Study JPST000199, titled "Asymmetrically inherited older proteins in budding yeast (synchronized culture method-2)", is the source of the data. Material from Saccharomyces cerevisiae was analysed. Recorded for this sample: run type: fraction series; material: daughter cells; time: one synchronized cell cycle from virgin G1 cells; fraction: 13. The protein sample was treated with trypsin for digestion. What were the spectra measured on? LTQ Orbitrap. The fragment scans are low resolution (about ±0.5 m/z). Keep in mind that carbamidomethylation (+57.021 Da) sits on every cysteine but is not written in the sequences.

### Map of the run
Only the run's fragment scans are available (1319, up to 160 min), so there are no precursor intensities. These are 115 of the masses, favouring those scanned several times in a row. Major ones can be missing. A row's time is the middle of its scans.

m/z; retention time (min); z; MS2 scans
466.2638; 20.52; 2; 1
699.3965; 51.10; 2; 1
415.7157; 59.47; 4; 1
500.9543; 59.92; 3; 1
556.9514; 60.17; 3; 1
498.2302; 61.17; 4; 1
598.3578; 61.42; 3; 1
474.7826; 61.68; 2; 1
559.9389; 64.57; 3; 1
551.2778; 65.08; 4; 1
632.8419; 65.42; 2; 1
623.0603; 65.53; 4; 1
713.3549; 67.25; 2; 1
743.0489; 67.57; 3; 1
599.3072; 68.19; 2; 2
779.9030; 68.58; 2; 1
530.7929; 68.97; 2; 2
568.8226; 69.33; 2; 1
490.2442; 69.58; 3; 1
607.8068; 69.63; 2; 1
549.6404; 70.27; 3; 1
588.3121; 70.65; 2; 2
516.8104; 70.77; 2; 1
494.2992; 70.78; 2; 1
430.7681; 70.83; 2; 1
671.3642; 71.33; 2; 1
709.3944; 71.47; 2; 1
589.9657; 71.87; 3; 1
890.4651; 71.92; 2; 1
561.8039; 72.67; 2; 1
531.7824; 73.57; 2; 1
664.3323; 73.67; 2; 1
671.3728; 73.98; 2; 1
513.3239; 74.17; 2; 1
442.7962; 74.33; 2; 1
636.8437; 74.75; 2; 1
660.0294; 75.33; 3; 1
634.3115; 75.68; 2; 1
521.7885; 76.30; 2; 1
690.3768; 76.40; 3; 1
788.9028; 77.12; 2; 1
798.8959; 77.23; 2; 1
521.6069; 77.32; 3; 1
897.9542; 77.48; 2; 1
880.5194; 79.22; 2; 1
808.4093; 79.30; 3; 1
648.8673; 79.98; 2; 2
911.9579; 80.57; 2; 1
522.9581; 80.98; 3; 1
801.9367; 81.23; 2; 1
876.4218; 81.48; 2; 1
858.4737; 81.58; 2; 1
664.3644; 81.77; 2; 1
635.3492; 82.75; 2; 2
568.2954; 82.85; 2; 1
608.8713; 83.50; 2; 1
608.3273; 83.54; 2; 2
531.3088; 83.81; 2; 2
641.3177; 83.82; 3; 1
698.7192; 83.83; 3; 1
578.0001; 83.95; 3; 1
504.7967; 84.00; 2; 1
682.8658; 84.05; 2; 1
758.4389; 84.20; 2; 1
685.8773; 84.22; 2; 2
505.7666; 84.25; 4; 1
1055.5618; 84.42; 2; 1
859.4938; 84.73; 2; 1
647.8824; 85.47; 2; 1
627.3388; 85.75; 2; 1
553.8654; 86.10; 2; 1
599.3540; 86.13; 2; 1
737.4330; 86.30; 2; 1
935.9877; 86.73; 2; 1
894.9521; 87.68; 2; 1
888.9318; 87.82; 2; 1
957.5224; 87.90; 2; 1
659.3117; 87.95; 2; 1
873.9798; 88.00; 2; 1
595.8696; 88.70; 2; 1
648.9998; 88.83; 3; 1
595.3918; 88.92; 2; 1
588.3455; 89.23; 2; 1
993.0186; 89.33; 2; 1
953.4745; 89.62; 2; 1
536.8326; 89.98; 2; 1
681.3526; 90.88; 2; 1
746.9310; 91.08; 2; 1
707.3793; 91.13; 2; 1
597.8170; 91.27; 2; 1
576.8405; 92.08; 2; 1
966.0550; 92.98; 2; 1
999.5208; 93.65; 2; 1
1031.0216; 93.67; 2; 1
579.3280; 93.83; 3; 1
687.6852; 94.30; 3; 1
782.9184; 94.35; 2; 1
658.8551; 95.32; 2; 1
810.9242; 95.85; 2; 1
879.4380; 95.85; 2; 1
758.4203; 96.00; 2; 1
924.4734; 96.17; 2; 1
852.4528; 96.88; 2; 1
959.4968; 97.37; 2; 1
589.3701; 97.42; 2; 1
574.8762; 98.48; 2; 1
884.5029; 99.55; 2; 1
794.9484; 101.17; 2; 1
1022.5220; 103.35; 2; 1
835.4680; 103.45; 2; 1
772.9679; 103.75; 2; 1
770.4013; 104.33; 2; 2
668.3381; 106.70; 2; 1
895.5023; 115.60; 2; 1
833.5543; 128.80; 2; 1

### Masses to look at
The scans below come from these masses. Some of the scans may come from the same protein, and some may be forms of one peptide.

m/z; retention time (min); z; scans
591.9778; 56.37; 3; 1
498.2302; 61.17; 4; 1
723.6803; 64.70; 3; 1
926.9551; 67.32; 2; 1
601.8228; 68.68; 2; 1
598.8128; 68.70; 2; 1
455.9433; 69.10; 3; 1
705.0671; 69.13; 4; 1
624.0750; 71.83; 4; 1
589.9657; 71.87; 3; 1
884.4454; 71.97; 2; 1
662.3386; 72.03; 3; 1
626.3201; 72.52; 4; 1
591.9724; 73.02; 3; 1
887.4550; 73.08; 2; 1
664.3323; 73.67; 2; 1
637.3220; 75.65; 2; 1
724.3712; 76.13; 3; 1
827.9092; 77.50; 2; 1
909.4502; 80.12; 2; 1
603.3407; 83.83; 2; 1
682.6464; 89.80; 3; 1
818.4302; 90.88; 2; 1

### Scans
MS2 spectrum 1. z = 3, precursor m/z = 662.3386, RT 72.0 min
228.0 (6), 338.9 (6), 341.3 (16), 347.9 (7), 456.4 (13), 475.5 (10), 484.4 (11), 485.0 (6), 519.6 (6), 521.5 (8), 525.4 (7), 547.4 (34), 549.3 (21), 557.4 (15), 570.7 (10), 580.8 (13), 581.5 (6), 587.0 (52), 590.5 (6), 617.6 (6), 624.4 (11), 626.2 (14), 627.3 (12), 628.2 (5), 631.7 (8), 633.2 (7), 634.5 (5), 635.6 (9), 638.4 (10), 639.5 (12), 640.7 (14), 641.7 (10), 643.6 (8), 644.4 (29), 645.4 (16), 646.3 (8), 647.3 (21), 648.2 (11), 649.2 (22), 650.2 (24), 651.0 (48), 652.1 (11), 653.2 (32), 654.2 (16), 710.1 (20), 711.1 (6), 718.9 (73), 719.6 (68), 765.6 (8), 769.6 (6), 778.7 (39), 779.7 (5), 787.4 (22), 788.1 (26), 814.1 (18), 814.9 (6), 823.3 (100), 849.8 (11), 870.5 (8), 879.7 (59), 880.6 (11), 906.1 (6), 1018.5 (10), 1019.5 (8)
Candidate: NLIAHPAEGDWSHTAPLR (98%)
Ions assigned: 823.3 is y15^2+, 718.9 is y13^2+, 879.7 is y16^2+, 587.0 is y16^3+, 787.4 is y14^2+, 549.3 is b5, 814.1 is y15-18^2+, 341.3 is b3, 557.4 is y5, 456.4 is y4, 849.8 is b16^2+, 484.4 is y8^2+, 1018.5 is b10, 570.7 is y10^2+, 765.6 is b14^2+, 1019.5 is b10 13C, 347.9 is y6^2+, 525.4 is y14^3+, 228.0 is b2, 906.1 is b17^2+

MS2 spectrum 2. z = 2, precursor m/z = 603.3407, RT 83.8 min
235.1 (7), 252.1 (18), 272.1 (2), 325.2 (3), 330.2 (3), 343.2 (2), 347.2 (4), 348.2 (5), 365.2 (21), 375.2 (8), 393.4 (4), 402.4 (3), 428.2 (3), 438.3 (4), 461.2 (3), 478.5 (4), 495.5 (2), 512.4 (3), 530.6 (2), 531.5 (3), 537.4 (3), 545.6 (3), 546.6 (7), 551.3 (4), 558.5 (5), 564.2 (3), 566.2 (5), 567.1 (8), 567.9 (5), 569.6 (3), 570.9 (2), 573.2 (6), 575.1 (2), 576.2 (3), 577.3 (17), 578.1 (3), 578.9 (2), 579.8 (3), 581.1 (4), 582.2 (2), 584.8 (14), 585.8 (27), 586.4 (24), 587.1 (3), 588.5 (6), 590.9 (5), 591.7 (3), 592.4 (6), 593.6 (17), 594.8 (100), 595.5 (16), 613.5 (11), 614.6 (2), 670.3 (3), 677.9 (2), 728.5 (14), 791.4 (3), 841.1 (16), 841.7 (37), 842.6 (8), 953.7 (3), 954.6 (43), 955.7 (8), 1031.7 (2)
Candidate: NHIIDTLFAR(+6.02) (99%)
Ions assigned: 594.8 is prec-18^2+, 954.6 is y8, 841.7 is y7, 365.2 is b3, 252.1 is b2, 593.6 is b5, 728.5 is y6, 613.5 is y5, 842.6 is y7 13C, 955.7 is y8 13C, 348.2 is b3-17, 347.2 is b3-18, 461.2 is b4-17, 512.4 is y4, 614.6 is y5 13C

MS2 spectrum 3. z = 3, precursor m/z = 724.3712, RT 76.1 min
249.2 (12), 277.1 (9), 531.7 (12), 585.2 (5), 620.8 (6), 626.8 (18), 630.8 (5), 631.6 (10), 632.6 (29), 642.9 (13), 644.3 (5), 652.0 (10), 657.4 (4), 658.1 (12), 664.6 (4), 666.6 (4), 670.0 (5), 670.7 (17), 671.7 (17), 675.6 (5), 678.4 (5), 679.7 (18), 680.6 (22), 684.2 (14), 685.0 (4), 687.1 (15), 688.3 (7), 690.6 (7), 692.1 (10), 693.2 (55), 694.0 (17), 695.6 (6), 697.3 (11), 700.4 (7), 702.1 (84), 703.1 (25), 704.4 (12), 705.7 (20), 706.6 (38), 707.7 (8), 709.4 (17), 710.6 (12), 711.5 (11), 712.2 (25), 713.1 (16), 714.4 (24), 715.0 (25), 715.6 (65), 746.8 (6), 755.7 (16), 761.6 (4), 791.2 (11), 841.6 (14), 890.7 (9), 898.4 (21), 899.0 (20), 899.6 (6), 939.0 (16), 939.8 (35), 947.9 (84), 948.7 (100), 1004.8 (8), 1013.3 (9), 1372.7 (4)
Candidate: YIVNTAHPVDGGWGLHSVDK(+6.02) (99%)
Ions assigned: 947.9 is y18^2+, 632.6 is y18^3+, 898.4 is y17^2+, 705.7 is b13^2+, 755.7 is y14^2+, 939.0 is y18-18^2+, 687.1 is y13^2+, 841.6 is y16^2+, 704.4 is y6, 249.2 is a2, 531.7 is y10^2+, 791.2 is y15^2+ or b15^2+, 277.1 is b2, 644.3 is b6-18, 761.6 is y7, 1372.7 is y13

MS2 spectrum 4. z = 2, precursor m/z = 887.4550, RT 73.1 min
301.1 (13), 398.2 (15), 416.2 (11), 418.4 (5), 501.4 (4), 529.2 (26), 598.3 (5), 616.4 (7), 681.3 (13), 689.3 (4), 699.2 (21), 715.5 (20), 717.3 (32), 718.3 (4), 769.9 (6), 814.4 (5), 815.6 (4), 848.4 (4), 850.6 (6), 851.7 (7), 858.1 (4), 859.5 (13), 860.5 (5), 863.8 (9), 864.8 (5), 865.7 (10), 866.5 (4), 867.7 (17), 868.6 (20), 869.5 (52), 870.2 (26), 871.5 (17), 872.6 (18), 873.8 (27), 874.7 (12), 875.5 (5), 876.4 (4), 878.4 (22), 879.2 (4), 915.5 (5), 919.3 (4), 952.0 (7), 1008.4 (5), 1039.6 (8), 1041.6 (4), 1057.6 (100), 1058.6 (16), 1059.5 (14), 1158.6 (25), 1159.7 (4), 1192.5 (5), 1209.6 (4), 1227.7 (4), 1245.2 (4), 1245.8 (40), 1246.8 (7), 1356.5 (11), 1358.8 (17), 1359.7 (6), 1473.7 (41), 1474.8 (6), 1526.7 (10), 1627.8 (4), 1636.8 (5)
Candidate: HYDISTPTGSPSIGITK (99%)
Ions assigned: 1057.6 is y11, 1473.7 is y15, 1245.8 is y13, 717.3 is b6, 529.2 is b4, 1158.6 is y12, 878.4 is prec-18^2+, 699.2 is b6-18, 715.5 is y7, 1358.8 is y14, 1058.6 is y11 13C, 398.2 is b3-18, 1059.5 is b10, 859.5 is y9, 301.1 is b2, 416.2 is b3, 1356.5 is b13, 1526.7 is b15, 1039.6 is y11-18, 616.4 is b5, 1246.8 is y13 13C, 1359.7 is y14 13C, 1474.8 is y15 13C, 915.5 is b8, 860.5 is y9 13C, 418.4 is y4, 1636.8 is y16, 598.3 is b5-18, 814.4 is b7, 501.4 is a4, 1041.6 is b10-18, 1627.8 is b16, 718.3 is b6 13C, 689.3 is a6, 1227.7 is y13-18, 1159.7 is y12 13C

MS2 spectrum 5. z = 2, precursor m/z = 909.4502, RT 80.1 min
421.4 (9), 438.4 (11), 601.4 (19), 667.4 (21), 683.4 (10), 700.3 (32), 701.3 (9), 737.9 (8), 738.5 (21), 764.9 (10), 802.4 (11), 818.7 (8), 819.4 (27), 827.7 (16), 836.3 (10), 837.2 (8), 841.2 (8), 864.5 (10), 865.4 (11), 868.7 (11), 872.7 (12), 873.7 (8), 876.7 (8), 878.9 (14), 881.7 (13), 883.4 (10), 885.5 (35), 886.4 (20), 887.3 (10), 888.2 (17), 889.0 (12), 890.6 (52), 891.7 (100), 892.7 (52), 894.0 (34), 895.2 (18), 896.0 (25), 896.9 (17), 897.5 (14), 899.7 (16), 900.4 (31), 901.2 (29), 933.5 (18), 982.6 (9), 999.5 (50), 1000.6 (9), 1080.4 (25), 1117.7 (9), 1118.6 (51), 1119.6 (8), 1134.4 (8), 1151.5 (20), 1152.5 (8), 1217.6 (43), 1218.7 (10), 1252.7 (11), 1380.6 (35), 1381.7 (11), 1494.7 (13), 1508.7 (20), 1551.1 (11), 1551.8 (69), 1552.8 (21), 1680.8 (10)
Candidate: HEGNYVLNFATQQYK(+6.02) (99%)
Ions assigned: 891.7 is y7, 1551.8 is y13, 892.7 is y7 13C, 1118.6 is y9, 1217.6 is y10, 1380.6 is y11, 700.3 is b6, 900.4 is prec-18^2+, 1552.8 is y13 13C, 601.4 is b5, 1494.7 is y12, 1381.7 is y11 13C, 1680.8 is y14, 1218.7 is y10 13C, 683.4 is b6-17, 701.3 is b6 13C, 1119.6 is y9 13C, 841.2 is y14^2+

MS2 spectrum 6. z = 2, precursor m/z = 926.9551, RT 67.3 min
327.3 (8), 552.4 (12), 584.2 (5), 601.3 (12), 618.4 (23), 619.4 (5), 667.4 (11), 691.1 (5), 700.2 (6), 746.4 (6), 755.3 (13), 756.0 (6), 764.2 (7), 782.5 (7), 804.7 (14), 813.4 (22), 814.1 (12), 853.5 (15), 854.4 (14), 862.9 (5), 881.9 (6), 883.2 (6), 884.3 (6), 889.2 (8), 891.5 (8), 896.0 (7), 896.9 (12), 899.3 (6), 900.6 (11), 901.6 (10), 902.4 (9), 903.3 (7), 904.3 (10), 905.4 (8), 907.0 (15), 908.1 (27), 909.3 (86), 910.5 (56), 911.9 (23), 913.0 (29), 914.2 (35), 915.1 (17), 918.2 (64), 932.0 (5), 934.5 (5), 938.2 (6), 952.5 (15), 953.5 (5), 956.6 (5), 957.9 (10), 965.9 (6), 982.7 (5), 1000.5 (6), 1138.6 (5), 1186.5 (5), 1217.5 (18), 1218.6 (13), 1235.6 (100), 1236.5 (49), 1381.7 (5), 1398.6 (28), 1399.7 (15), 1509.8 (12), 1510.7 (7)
Candidate: NIVQYPSVVADDHHMK (99%)
Ions assigned: 1235.6 is y11, 918.2 is prec-18^2+, 1236.5 is y11 13C, 1398.6 is y12, 618.4 is b5, 813.4 is y14^2+, 1399.7 is y12 13C, 952.5 is y8, 853.5 is y7, 552.4 is y4, 1509.8 is y13-17, 601.3 is b5-17, 667.4 is y5, 327.3 is b3, 1510.7 is y13-17 13C, 782.5 is y6, 700.2 is y12^2+, 1000.5 is b9, 982.7 is b9-18, 953.5 is y8 13C, 1138.6 is y10, 934.5 is y8-18, 1186.5 is b11, 619.4 is b5 13C, 1381.7 is y12-17

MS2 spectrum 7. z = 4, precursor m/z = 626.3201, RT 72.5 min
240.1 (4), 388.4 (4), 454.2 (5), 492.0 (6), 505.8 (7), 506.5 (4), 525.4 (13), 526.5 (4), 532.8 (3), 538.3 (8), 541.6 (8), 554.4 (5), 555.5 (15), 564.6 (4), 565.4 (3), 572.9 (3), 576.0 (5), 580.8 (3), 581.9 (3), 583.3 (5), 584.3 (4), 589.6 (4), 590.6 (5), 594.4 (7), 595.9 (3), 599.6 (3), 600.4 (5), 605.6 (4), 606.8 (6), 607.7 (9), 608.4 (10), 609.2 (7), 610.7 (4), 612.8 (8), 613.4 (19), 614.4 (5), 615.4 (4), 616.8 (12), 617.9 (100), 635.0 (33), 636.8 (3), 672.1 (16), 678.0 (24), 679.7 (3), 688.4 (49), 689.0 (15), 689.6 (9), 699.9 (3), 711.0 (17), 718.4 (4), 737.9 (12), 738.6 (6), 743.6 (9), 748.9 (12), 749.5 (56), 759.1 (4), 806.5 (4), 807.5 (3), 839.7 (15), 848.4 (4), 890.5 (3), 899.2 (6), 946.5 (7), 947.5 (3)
Candidate: EK(+6.02)DVEGLNHVYYQNLYHNVR(+6.02) (80%)
Ions assigned: 749.5 is a7, 688.4 is y10^2+, 555.5 is b10-18^2+, 839.7 is b14-18^2+, 525.4 is y8^2+, 737.9 is y11^2+, 538.3 is y12^3+, 806.5 is y12^2+, 848.4 is b14^2+

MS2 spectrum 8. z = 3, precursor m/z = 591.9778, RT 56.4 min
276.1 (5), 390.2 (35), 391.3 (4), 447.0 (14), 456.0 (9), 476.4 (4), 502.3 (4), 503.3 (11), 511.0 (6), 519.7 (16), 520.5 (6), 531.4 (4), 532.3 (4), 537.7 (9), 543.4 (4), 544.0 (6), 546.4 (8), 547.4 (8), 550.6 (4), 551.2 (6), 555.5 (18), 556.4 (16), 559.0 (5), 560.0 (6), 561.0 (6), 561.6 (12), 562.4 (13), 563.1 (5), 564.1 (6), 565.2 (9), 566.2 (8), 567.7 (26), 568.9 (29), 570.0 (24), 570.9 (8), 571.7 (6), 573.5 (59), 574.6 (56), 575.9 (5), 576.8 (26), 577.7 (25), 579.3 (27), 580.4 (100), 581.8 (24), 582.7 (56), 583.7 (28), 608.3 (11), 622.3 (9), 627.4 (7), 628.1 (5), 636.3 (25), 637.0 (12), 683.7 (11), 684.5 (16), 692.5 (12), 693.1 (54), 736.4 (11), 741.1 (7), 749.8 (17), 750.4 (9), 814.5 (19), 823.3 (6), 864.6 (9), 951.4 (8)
Candidate: HISAAQSQSQNLINEK(+6.02) (25%)
Ions assigned: 576.8 is b11^2+, 519.7 is b10^2+, 736.4 is y6, 683.7 is y12^2+, 608.3 is b6, 622.3 is y5, 864.6 is y7, 456.0 is b9^2+, 951.4 is y8, 823.3 is b8, 476.4 is y8^2+

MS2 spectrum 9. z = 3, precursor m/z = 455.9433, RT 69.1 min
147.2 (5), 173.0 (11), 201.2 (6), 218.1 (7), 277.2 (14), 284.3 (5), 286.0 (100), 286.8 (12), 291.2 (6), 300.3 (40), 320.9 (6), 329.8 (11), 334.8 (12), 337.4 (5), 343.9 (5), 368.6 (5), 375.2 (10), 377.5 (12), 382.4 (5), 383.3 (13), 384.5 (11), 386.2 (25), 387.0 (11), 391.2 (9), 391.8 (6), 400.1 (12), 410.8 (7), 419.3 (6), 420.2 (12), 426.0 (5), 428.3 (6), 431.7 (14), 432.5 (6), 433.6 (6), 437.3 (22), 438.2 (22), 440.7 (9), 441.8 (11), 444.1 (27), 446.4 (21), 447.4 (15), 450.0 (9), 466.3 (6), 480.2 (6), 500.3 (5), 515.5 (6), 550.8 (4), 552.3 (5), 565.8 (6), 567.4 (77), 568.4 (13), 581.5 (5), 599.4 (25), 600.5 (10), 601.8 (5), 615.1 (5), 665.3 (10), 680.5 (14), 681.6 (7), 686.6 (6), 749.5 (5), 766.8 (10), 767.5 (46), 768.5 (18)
Candidate: HK(+6.02)DLVSITELAK(+6.02) (99%)
Ions assigned: 567.4 is y5, 767.5 is y7, 300.3 is b5^2+, 599.4 is b5, 768.5 is y7 13C, 680.5 is y6, 568.4 is y5 13C, 334.8 is b6-18^2+, 441.8 is b8-18^2+, 600.5 is b5 13C, 450.0 is prec-18^3+, 681.6 is y6 13C, 466.3 is y4, 615.1 is y11^2+, 337.4 is y3, 500.3 is b4

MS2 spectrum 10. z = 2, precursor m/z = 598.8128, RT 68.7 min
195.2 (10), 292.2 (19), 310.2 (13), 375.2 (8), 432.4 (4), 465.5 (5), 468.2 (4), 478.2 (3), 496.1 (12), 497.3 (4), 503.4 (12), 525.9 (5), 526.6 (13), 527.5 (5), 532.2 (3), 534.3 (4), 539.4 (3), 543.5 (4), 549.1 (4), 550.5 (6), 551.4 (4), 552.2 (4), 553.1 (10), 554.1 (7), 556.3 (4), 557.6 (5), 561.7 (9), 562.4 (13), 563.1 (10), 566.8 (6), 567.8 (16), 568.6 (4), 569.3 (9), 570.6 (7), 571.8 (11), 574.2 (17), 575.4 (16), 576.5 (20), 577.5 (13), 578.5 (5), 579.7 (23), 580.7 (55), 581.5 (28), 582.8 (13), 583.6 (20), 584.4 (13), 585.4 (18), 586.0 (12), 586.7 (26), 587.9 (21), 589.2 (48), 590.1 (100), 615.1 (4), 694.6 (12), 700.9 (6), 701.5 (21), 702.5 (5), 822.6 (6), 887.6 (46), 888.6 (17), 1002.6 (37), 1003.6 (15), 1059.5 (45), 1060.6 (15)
Candidate: HGDWVVQSLR (99%)
Ions assigned: 590.1 is prec-18^2+, 887.6 is y7, 1059.5 is y9, 1002.6 is y8, 701.5 is y6, 292.2 is b3-18, 585.4 is y5-17, 888.6 is y7 13C, 1060.6 is y9 13C, 1003.6 is y8 13C, 310.2 is b3, 694.6 is b6, 496.1 is b4, 503.4 is y4, 195.2 is b2, 375.2 is y3, 822.6 is b7, 702.5 is y6 13C, 468.2 is a4, 497.3 is b4 13C, 478.2 is b4-18

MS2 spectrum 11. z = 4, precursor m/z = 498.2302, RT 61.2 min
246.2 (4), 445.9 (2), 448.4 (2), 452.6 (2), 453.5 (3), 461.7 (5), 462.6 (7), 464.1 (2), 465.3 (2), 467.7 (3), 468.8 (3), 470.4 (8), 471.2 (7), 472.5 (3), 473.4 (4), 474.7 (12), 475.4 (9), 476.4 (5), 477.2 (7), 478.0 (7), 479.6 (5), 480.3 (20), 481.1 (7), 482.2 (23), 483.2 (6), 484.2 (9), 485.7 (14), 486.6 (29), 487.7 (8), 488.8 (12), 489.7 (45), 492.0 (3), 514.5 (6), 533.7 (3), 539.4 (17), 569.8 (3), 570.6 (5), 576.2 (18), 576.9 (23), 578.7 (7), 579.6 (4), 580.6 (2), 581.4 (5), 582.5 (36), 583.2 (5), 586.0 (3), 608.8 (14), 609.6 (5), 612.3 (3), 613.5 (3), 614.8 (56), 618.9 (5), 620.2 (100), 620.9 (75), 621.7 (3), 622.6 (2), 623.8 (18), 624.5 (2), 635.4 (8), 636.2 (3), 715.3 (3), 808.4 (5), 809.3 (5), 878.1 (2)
Candidate: MNEWCIEHHGNSGLTAK(+6.02) (99%)
Ions assigned: 620.2 is y16^3+, 582.5 is y6 or y15^3+, 482.2 is b7^2+, 539.4 is y14^3+, 470.4 is b11^3+, 635.4 is y12^2+, 808.4 is y14^2+, 246.2 is b2

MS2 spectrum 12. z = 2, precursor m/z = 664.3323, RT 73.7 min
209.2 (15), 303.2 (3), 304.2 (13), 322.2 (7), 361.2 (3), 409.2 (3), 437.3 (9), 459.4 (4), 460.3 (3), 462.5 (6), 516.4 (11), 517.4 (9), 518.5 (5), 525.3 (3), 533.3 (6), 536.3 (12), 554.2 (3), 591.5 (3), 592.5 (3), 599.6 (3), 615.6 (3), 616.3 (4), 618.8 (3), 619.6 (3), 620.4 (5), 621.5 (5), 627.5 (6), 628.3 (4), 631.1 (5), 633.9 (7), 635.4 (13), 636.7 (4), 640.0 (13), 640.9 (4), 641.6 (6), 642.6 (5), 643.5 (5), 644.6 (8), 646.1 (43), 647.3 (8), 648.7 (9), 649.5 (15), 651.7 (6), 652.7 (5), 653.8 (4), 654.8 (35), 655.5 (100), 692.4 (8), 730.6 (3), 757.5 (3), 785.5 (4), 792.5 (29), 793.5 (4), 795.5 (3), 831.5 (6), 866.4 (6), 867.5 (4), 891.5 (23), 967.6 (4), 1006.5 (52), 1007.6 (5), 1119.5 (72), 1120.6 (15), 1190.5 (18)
Candidate: HAIDVMQATWR (99%)
Ions assigned: 655.5 is prec-18^2+, 1119.5 is y9, 1006.5 is y8, 792.5 is y6, 891.5 is y7, 1190.5 is y10, 209.2 is b2, 1120.6 is y9 13C, 649.5 is b6-18, 304.2 is b3-18, 536.3 is b5, 516.4 is y4-17, 437.3 is b4, 322.2 is b3, 533.3 is y4, 866.4 is b8, 1007.6 is y8 13C, 793.5 is y6 13C, 967.6 is b9, 867.5 is b8 13C, 409.2 is a4, 795.5 is b7, 361.2 is y2

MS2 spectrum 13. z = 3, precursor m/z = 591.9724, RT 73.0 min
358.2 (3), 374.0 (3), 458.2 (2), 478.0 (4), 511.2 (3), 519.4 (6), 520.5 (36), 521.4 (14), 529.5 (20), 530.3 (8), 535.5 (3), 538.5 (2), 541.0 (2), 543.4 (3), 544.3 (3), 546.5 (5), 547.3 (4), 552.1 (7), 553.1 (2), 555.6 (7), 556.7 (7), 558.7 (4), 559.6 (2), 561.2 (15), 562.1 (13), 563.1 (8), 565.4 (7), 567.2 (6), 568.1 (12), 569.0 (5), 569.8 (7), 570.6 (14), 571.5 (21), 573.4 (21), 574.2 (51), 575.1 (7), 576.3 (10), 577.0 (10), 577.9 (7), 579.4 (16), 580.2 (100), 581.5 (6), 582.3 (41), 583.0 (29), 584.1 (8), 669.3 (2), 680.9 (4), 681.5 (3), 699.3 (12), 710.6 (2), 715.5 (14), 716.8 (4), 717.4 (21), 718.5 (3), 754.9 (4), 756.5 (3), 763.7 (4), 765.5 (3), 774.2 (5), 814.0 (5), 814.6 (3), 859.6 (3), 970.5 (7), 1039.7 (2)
Same neutral mass as scan 4, in a different charge state and at about the same time. Recurring here: that scan's b6, y7 and y9.
Candidate: HYDISTPTGSPSIGITK (90%)
Ions assigned: 580.2 is y12^2+, 520.5 is y11-18^2+, 717.4 is b6, 529.5 is y11^2+ or b4, 715.5 is y7, 699.3 is b6-18, 859.6 is y9, 718.5 is b6 13C, 458.2 is b8^2+

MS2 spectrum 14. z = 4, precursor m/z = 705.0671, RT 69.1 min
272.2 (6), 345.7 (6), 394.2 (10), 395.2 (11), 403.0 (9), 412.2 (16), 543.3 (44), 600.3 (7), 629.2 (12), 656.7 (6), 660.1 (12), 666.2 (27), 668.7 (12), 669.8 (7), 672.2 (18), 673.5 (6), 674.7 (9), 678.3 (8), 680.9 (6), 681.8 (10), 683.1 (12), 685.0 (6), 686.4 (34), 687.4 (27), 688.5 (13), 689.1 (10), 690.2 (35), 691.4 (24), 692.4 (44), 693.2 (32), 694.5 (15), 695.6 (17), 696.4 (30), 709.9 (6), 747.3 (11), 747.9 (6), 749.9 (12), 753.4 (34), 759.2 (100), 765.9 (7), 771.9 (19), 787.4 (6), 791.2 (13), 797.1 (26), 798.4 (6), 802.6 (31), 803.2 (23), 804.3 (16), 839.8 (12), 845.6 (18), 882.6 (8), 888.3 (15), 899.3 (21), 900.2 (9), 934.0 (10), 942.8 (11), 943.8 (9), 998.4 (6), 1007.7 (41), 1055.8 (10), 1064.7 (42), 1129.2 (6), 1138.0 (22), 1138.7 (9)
Candidate: FYQQNK(+6.02)PLHNMSTSDSENFMQQH (99%)
Ions assigned: 759.2 is b19^3+, 543.3 is y4, 1064.7 is b18^2+, 1007.7 is b17^2+, 690.2 is y5, 1138.0 is b19^2+, 899.3 is b15^2+, 845.6 is b21^3+, 672.2 is y5-18 or b17^3+, 695.6 is b11-18^2+, 412.2 is y3, 629.2 is b16^3+, 942.8 is b16^2+, 395.2 is y3-17, 934.0 is b16-18^2+, 394.2 is y3-18, 403.0 is y6^2+, 345.7 is y5^2+, 998.4 is b17-18^2+, 1129.2 is b19-18^2+, 747.9 is b12^2+, 272.2 is y4^2+

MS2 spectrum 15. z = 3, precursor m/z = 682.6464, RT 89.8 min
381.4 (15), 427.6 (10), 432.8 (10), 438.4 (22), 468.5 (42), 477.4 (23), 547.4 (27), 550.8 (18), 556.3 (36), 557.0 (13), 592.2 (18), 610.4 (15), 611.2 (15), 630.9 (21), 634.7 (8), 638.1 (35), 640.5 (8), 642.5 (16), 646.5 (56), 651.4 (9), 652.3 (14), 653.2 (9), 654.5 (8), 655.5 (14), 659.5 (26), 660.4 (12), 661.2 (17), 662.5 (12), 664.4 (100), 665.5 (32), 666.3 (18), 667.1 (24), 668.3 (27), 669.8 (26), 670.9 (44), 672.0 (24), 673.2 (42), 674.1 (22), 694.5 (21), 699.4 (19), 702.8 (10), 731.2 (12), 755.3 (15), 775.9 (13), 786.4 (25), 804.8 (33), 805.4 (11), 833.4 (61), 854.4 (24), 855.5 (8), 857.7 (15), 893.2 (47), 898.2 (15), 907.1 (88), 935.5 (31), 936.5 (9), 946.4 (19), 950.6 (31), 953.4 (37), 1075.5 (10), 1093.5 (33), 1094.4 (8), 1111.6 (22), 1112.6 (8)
Candidate: HMVSANDVVFCSGGFGFSK (99%)
Ions assigned: 907.1 is b17^2+, 833.4 is b16^2+, 646.5 is y12^2+, 468.5 is b9-18^2+, 953.4 is b9, 804.8 is b15^2+, 1093.5 is y10, 950.6 is b18^2+, 547.4 is y10^2+, 786.4 is y8, 854.4 is b8, 477.4 is b9^2+, 438.4 is y4, 630.9 is b11^2+, 946.4 is y9, 699.4 is y7, 550.8 is b10^2+, 642.5 is y6, 381.4 is y3, 755.3 is b7, 702.8 is b13^2+, 1094.4 is y10 13C, 640.5 is b6, 855.5 is b8 13C

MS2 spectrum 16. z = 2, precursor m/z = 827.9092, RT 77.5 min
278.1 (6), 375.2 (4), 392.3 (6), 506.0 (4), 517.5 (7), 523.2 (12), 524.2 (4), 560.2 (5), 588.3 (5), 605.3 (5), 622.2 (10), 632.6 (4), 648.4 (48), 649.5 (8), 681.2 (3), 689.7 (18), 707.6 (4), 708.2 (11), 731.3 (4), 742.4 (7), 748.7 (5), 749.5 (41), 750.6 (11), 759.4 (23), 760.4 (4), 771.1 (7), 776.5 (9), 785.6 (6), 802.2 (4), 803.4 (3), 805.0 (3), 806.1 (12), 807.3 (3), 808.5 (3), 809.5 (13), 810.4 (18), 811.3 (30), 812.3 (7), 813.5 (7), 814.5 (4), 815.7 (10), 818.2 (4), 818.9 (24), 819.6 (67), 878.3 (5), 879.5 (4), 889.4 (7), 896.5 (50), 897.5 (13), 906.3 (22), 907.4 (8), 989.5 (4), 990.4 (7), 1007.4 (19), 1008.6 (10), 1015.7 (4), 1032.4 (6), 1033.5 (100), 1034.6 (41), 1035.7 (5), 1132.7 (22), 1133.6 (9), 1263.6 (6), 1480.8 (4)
Candidate: NYNMVHFTPLQER(+6.02) (99%)
Ions assigned: 1033.5 is y8, 896.5 is y7, 648.4 is y5, 749.5 is y6, 1034.6 is y8 13C, 818.9 is prec-18^2+, 759.4 is b6, 906.3 is b7, 1132.7 is y9, 1007.4 is b8, 689.7 is y11^2+, 897.5 is y7 13C, 523.2 is b4, 750.6 is y6 13C, 1008.6 is b8 13C, 622.2 is b5, 1133.6 is y9 13C, 907.4 is b7 13C, 649.5 is y5 13C, 990.4 is b8-17, 517.5 is y8^2+, 742.4 is b6-17, 771.1 is y12^2+, 889.4 is b7-17, 278.1 is b2, 392.3 is b3, 1263.6 is y10, 605.3 is b5-17, 760.4 is b6 13C, 524.2 is b4 13C, 506.0 is b4-17, 632.6 is y10^2+, 1015.7 is y8-18, 989.5 is b8-18

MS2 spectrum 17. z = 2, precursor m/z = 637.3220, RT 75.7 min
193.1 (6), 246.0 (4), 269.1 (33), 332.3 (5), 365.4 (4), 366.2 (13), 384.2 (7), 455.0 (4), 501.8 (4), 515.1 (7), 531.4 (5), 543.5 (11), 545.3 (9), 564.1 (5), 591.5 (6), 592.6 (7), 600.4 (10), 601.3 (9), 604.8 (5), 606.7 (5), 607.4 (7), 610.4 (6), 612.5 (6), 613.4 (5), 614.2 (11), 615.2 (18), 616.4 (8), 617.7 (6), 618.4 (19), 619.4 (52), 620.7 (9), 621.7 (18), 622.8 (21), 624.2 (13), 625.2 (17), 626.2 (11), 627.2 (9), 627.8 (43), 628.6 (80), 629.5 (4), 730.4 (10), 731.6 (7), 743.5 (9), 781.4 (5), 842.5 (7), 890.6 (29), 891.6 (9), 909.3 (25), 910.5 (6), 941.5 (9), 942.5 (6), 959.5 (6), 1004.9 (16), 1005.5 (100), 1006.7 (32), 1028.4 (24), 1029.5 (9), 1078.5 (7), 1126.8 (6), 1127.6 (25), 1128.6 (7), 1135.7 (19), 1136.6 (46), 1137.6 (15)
Candidate: HMDFSYQLVK(+6.02) (99%)
Ions assigned: 1005.5 is y8, 628.6 is prec-18^2+, 1136.6 is y9, 269.1 is b2, 1006.7 is y8 13C, 890.6 is y7, 909.3 is b7, 1137.6 is y9 13C, 366.2 is b3-18, 743.5 is y6, 891.6 is y7 13C, 384.2 is b3, 781.4 is b6, 365.4 is y3

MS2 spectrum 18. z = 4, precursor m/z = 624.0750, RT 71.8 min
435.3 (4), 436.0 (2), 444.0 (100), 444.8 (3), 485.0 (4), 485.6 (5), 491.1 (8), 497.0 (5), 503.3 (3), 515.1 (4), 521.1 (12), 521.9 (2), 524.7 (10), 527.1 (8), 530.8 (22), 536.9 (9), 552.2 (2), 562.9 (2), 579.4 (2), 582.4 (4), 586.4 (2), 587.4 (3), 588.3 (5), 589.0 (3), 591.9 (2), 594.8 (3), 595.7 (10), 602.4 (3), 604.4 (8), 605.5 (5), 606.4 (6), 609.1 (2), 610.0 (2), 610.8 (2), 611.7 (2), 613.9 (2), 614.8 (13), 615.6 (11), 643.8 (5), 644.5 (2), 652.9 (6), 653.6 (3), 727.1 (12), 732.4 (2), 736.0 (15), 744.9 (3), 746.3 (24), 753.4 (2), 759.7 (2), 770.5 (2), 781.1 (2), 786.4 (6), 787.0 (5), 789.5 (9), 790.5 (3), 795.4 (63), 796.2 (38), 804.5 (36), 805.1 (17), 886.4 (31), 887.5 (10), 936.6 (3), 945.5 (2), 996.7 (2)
Candidate: unassigned

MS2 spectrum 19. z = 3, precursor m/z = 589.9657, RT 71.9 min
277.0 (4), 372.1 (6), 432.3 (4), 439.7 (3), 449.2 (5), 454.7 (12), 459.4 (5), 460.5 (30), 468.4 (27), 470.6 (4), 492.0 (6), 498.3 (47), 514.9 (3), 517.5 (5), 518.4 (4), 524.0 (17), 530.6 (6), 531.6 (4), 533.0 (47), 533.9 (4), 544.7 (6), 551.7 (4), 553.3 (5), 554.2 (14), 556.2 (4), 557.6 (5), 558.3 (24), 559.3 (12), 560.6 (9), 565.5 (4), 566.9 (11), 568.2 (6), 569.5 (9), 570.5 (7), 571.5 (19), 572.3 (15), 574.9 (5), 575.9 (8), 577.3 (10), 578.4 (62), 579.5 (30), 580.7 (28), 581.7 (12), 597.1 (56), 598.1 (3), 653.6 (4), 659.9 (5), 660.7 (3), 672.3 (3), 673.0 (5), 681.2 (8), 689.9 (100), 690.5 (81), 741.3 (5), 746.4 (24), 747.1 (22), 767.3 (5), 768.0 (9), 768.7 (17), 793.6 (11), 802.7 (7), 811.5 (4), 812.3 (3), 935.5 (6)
Candidate: EFLWQEGHTAHLTAK (99%)
Ions assigned: 689.9 is y12^2+, 597.1 is y11^2+, 533.0 is y10^2+, 498.3 is y13^3+, 460.5 is y12^3+, 468.4 is y9^2+, 746.4 is y13^2+, 558.3 is b4-18, 559.3 is b4-18 13C, 569.5 is y5, 935.5 is y9, 741.3 is y7, 432.3 is y4, 439.7 is y8^2+

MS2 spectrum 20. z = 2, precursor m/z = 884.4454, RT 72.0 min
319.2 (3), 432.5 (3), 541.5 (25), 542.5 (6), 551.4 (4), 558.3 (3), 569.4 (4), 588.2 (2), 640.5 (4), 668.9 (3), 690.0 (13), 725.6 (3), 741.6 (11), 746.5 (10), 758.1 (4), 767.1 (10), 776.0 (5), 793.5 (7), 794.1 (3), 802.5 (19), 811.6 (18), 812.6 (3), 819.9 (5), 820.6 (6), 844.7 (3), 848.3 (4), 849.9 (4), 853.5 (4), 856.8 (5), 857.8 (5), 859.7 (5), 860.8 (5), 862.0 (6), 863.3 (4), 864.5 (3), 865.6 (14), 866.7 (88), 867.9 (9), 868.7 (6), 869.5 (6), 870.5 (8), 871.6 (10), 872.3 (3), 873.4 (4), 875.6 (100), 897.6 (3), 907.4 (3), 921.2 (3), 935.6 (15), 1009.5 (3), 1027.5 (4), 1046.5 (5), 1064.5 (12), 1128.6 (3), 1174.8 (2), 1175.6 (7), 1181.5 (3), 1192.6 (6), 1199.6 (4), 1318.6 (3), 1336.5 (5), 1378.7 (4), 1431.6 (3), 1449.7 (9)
The same neutral mass as scan 19, in a different charge state and at about the same time. The peaks in common include that scan's y5, y7, y9, y12^2+ and y13^2+.
Candidate: EFLWQEGHTAHLTAK (99%)
Ions assigned: 875.6 is prec-18^2+, 802.5 is b14-18^2+, 935.6 is y9, 690.0 is y12^2+, 1064.5 is y10, 741.6 is y7, 767.1 is b13-18^2+, 746.5 is y13^2+, 1449.7 is b12, 1175.6 is y11-17, 1192.6 is y11, 1336.5 is b11, 1046.5 is y10-18, 640.5 is y6, 1027.5 is b8, 1378.7 is y12, 873.4 is b7-17, 1199.6 is b10, 569.4 is y5, 551.4 is y5-18, 872.3 is b7-18, 319.2 is y3, 1181.5 is b10-18, 558.3 is b4-18, 1318.6 is b11-18, 1128.6 is b9, 1431.6 is b12-18, 1009.5 is b8-18

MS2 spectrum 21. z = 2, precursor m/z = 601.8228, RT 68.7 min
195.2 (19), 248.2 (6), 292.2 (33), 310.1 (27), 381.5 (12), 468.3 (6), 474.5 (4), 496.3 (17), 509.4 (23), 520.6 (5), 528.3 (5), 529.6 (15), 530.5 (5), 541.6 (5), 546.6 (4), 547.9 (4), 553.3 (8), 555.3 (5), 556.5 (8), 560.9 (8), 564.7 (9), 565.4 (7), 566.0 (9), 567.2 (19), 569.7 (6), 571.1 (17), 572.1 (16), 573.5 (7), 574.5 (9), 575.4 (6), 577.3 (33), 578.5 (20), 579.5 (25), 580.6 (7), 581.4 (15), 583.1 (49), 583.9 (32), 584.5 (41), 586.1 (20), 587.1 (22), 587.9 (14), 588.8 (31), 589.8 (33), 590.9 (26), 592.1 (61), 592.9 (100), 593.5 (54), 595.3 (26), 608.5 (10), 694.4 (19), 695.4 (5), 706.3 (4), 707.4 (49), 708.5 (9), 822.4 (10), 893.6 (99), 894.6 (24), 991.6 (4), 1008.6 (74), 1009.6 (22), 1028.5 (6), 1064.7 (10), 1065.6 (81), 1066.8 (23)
Compared with scan 10, the neutral mass is about 6.02 Da heavier. Recurring here: that scan's b2, b3, b4, b6 and b7. Moved by the same mass: scan 10's y4 to 509.4, y6 to 707.4, y7 to 893.6, y8 to 1008.6, y9 to 1065.6.
Candidate: HGDWVVQSLR(+6.02) (99%)
Ions assigned: 592.9 is prec-18^2+, 893.6 is y7, 1065.6 is y9, 1008.6 is y8, 707.4 is y6, 577.3 is b5-18, 292.2 is b3-18, 310.1 is b3, 595.3 is b5, 894.6 is y7 13C, 1066.8 is y9 13C, 509.4 is y4, 1009.6 is y8 13C, 195.2 is b2, 694.4 is b6, 496.3 is b4, 822.4 is b7, 608.5 is y5, 708.5 is y6 13C, 468.3 is a4, 695.4 is b6 13C, 991.6 is y8-17

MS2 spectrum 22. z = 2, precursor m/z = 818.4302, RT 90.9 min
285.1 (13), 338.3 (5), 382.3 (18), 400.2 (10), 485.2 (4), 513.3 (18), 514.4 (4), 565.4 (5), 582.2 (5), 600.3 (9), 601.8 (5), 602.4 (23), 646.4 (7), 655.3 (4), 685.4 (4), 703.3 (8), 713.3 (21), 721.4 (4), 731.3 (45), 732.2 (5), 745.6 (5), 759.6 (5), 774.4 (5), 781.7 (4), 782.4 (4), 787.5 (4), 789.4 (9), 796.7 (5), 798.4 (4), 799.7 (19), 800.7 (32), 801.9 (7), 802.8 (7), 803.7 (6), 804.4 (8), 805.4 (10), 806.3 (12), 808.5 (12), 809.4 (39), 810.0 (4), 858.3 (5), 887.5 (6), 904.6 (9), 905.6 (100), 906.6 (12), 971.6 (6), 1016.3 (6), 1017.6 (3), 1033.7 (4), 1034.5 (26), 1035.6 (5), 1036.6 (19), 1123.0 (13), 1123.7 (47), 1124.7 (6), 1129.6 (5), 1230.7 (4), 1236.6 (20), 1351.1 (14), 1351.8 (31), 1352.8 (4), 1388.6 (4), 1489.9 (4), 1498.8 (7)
Candidate: HFDISMPSLPVSATK(+6.02) (99%)
Ions assigned: 905.6 is y9, 1123.7 is y11, 731.3 is b6, 809.4 is prec-18^2+, 1351.8 is y13, 713.3 is b6-18, 1236.6 is y12, 1036.6 is y10, 513.3 is b4, 285.1 is b2, 906.6 is y9 13C, 808.5 is y8, 400.2 is b3, 600.3 is b5, 703.3 is a6, 1498.8 is y14, 1124.7 is y11 13C, 582.2 is b5-18, 732.2 is b6 13C, 1352.8 is y13 13C, 485.2 is a4, 721.4 is y7, 514.4 is b4 13C

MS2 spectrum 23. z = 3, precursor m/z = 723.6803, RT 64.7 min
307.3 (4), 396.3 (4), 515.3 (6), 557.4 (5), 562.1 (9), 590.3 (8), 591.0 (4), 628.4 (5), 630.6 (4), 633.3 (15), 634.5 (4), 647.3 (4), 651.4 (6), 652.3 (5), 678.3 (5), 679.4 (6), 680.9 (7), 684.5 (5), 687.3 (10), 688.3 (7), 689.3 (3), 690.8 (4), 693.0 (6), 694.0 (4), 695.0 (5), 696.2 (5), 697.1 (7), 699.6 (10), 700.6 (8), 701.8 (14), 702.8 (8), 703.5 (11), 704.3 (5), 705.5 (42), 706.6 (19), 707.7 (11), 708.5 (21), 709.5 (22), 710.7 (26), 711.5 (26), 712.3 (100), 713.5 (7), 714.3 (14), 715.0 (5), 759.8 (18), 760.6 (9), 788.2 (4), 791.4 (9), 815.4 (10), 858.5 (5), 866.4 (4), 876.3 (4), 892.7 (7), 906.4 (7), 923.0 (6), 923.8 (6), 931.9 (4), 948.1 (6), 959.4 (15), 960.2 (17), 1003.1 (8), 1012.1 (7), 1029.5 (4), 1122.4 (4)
Candidate: EQQHQPQNGPLDYAHICK(+6.02) (90%)
Ions assigned: 633.3 is b5-18, 687.3 is b12^2+, 562.1 is y9^2+, 590.3 is y10^2+, 892.7 is y15^2+, 651.4 is b5, 858.5 is b7-18, 1122.4 is y9, 1029.5 is b9-18, 647.3 is y11^2+, 876.3 is b7

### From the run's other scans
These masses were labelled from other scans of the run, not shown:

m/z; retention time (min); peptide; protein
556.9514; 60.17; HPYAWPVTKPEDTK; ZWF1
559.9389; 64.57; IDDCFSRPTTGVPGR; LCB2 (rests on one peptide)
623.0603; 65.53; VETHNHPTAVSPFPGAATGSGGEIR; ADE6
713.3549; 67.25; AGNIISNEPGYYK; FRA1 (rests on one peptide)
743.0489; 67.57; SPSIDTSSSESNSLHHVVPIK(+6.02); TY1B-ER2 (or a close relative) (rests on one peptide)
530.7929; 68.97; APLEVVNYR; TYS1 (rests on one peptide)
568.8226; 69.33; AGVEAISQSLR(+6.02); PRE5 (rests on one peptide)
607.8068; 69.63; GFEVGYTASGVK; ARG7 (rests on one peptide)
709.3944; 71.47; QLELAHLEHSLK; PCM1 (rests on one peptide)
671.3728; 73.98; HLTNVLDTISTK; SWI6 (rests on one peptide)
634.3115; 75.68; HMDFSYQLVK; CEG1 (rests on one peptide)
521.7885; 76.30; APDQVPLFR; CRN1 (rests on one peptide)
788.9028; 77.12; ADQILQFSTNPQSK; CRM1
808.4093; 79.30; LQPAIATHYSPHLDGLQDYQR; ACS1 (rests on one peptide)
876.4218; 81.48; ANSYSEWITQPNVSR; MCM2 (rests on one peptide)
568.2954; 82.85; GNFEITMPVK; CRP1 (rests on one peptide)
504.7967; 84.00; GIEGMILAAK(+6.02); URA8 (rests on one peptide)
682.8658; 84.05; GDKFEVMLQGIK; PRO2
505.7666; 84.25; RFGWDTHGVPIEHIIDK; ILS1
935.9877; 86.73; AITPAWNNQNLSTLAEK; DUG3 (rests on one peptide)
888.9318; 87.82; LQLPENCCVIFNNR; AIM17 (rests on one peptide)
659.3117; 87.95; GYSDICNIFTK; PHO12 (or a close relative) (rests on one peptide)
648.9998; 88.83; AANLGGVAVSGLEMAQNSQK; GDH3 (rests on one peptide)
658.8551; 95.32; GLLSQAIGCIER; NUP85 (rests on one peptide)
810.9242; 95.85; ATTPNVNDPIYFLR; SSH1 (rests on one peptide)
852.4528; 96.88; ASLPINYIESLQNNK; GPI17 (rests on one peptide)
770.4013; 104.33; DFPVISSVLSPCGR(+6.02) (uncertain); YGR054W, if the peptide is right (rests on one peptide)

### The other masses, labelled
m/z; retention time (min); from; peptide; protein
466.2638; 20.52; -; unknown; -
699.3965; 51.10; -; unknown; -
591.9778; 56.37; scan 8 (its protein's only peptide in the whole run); HISAAQSQSQNLINEK(+6.02) (only a guess); SKN1, if the peptide is right (rests on one peptide)
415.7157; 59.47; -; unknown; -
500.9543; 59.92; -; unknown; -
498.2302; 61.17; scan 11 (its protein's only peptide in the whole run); MNEWCIEHHGNSGLTAK(+6.02); REX2 (rests on one peptide)
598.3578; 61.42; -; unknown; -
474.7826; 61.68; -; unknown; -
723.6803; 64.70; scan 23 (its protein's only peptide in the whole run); EQQHQPQNGPLDYAHICK(+6.02); YBR126W-A (rests on one peptide)
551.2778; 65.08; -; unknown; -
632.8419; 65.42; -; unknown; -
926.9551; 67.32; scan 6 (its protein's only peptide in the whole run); NIVQYPSVVADDHHMK; RCK2 (rests on one peptide)
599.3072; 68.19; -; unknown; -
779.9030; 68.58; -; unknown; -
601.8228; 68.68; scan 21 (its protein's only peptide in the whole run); HGDWVVQSLR(+6.02); SPA2 (rests on one peptide)
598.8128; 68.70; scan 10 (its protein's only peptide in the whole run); HGDWVVQSLR; SPA2 (rests on one peptide)
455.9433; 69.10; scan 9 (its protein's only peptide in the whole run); HK(+6.02)DLVSITELAK(+6.02); BNA4 (rests on one peptide)
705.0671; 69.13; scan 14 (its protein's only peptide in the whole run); FYQQNK(+6.02)PLHNMSTSDSENFMQQH; RPI1 (rests on one peptide)
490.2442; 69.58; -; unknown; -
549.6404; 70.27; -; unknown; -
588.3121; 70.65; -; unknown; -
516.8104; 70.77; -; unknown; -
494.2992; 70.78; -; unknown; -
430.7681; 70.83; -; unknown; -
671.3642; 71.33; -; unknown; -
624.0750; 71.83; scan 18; unknown; -
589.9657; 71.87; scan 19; EFLWQEGHTAHLTAK; YHR020W
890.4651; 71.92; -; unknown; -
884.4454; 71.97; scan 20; EFLWQEGHTAHLTAK; YHR020W
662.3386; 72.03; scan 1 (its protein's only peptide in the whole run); NLIAHPAEGDWSHTAPLR; POL3 (rests on one peptide)
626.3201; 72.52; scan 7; EK(+6.02)DVEGLNHVYYQNLYHNVR(+6.02) (uncertain); MTD1, if the peptide is right
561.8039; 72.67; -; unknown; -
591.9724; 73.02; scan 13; HYDISTPTGSPSIGITK; GDB1
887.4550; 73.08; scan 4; HYDISTPTGSPSIGITK; GDB1
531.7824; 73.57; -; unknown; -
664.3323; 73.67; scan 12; HAIDVMQATWR; PDE2
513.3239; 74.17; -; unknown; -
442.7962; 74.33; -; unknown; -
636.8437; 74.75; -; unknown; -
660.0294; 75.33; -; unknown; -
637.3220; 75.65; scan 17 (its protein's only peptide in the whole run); HMDFSYQLVK(+6.02); CEG1 (rests on one peptide)
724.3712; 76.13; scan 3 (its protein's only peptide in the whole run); YIVNTAHPVDGGWGLHSVDK(+6.02); ERG7 (rests on one peptide)
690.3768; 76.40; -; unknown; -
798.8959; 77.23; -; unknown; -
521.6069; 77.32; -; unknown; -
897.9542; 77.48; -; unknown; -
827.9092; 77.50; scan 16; NYNMVHFTPLQER(+6.02); GDB1
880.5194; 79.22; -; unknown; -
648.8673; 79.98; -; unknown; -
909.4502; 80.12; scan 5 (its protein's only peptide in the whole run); HEGNYVLNFATQQYK(+6.02); LAG1 (rests on one peptide)
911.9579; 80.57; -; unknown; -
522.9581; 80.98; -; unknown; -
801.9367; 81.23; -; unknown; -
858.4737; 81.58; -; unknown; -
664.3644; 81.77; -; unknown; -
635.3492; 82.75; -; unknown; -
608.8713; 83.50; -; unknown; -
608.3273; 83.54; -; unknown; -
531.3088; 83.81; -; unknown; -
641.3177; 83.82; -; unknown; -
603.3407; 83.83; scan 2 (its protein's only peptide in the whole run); NHIIDTLFAR(+6.02); PTP3 (rests on one peptide)
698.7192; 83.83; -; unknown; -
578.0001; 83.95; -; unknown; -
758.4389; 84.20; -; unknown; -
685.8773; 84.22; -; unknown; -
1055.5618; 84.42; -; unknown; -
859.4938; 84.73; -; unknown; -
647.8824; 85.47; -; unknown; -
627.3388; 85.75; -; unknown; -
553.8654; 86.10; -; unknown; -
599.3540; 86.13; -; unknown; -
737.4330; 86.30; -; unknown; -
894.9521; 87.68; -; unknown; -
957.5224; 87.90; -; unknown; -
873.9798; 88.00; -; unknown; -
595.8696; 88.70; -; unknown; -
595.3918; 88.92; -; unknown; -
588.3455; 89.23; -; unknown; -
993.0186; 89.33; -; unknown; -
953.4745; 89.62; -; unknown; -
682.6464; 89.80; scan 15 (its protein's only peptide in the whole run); HMVSANDVVFCSGGFGFSK; FRD1 (rests on one peptide)
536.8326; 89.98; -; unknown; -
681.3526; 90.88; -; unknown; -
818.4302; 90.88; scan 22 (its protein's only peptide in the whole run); HFDISMPSLPVSATK(+6.02); TRA1 (rests on one peptide)
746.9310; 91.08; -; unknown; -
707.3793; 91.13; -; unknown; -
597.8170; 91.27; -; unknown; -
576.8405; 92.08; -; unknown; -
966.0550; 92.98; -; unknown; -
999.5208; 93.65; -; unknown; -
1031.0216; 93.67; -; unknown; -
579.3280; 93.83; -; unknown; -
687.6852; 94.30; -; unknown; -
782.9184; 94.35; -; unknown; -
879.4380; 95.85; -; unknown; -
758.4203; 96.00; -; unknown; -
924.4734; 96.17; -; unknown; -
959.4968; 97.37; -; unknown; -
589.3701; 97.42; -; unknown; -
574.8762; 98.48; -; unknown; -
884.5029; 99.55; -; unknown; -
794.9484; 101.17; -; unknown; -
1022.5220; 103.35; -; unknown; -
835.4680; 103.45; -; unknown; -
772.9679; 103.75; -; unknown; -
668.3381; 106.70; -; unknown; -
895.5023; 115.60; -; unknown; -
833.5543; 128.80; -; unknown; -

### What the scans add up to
- Scans 4, 13 and 16: 2 peptides of Glycogen debranching enzyme (GDB1, Q06625). These scans cover residues 168-180 and 719-735 of its 1536 residues.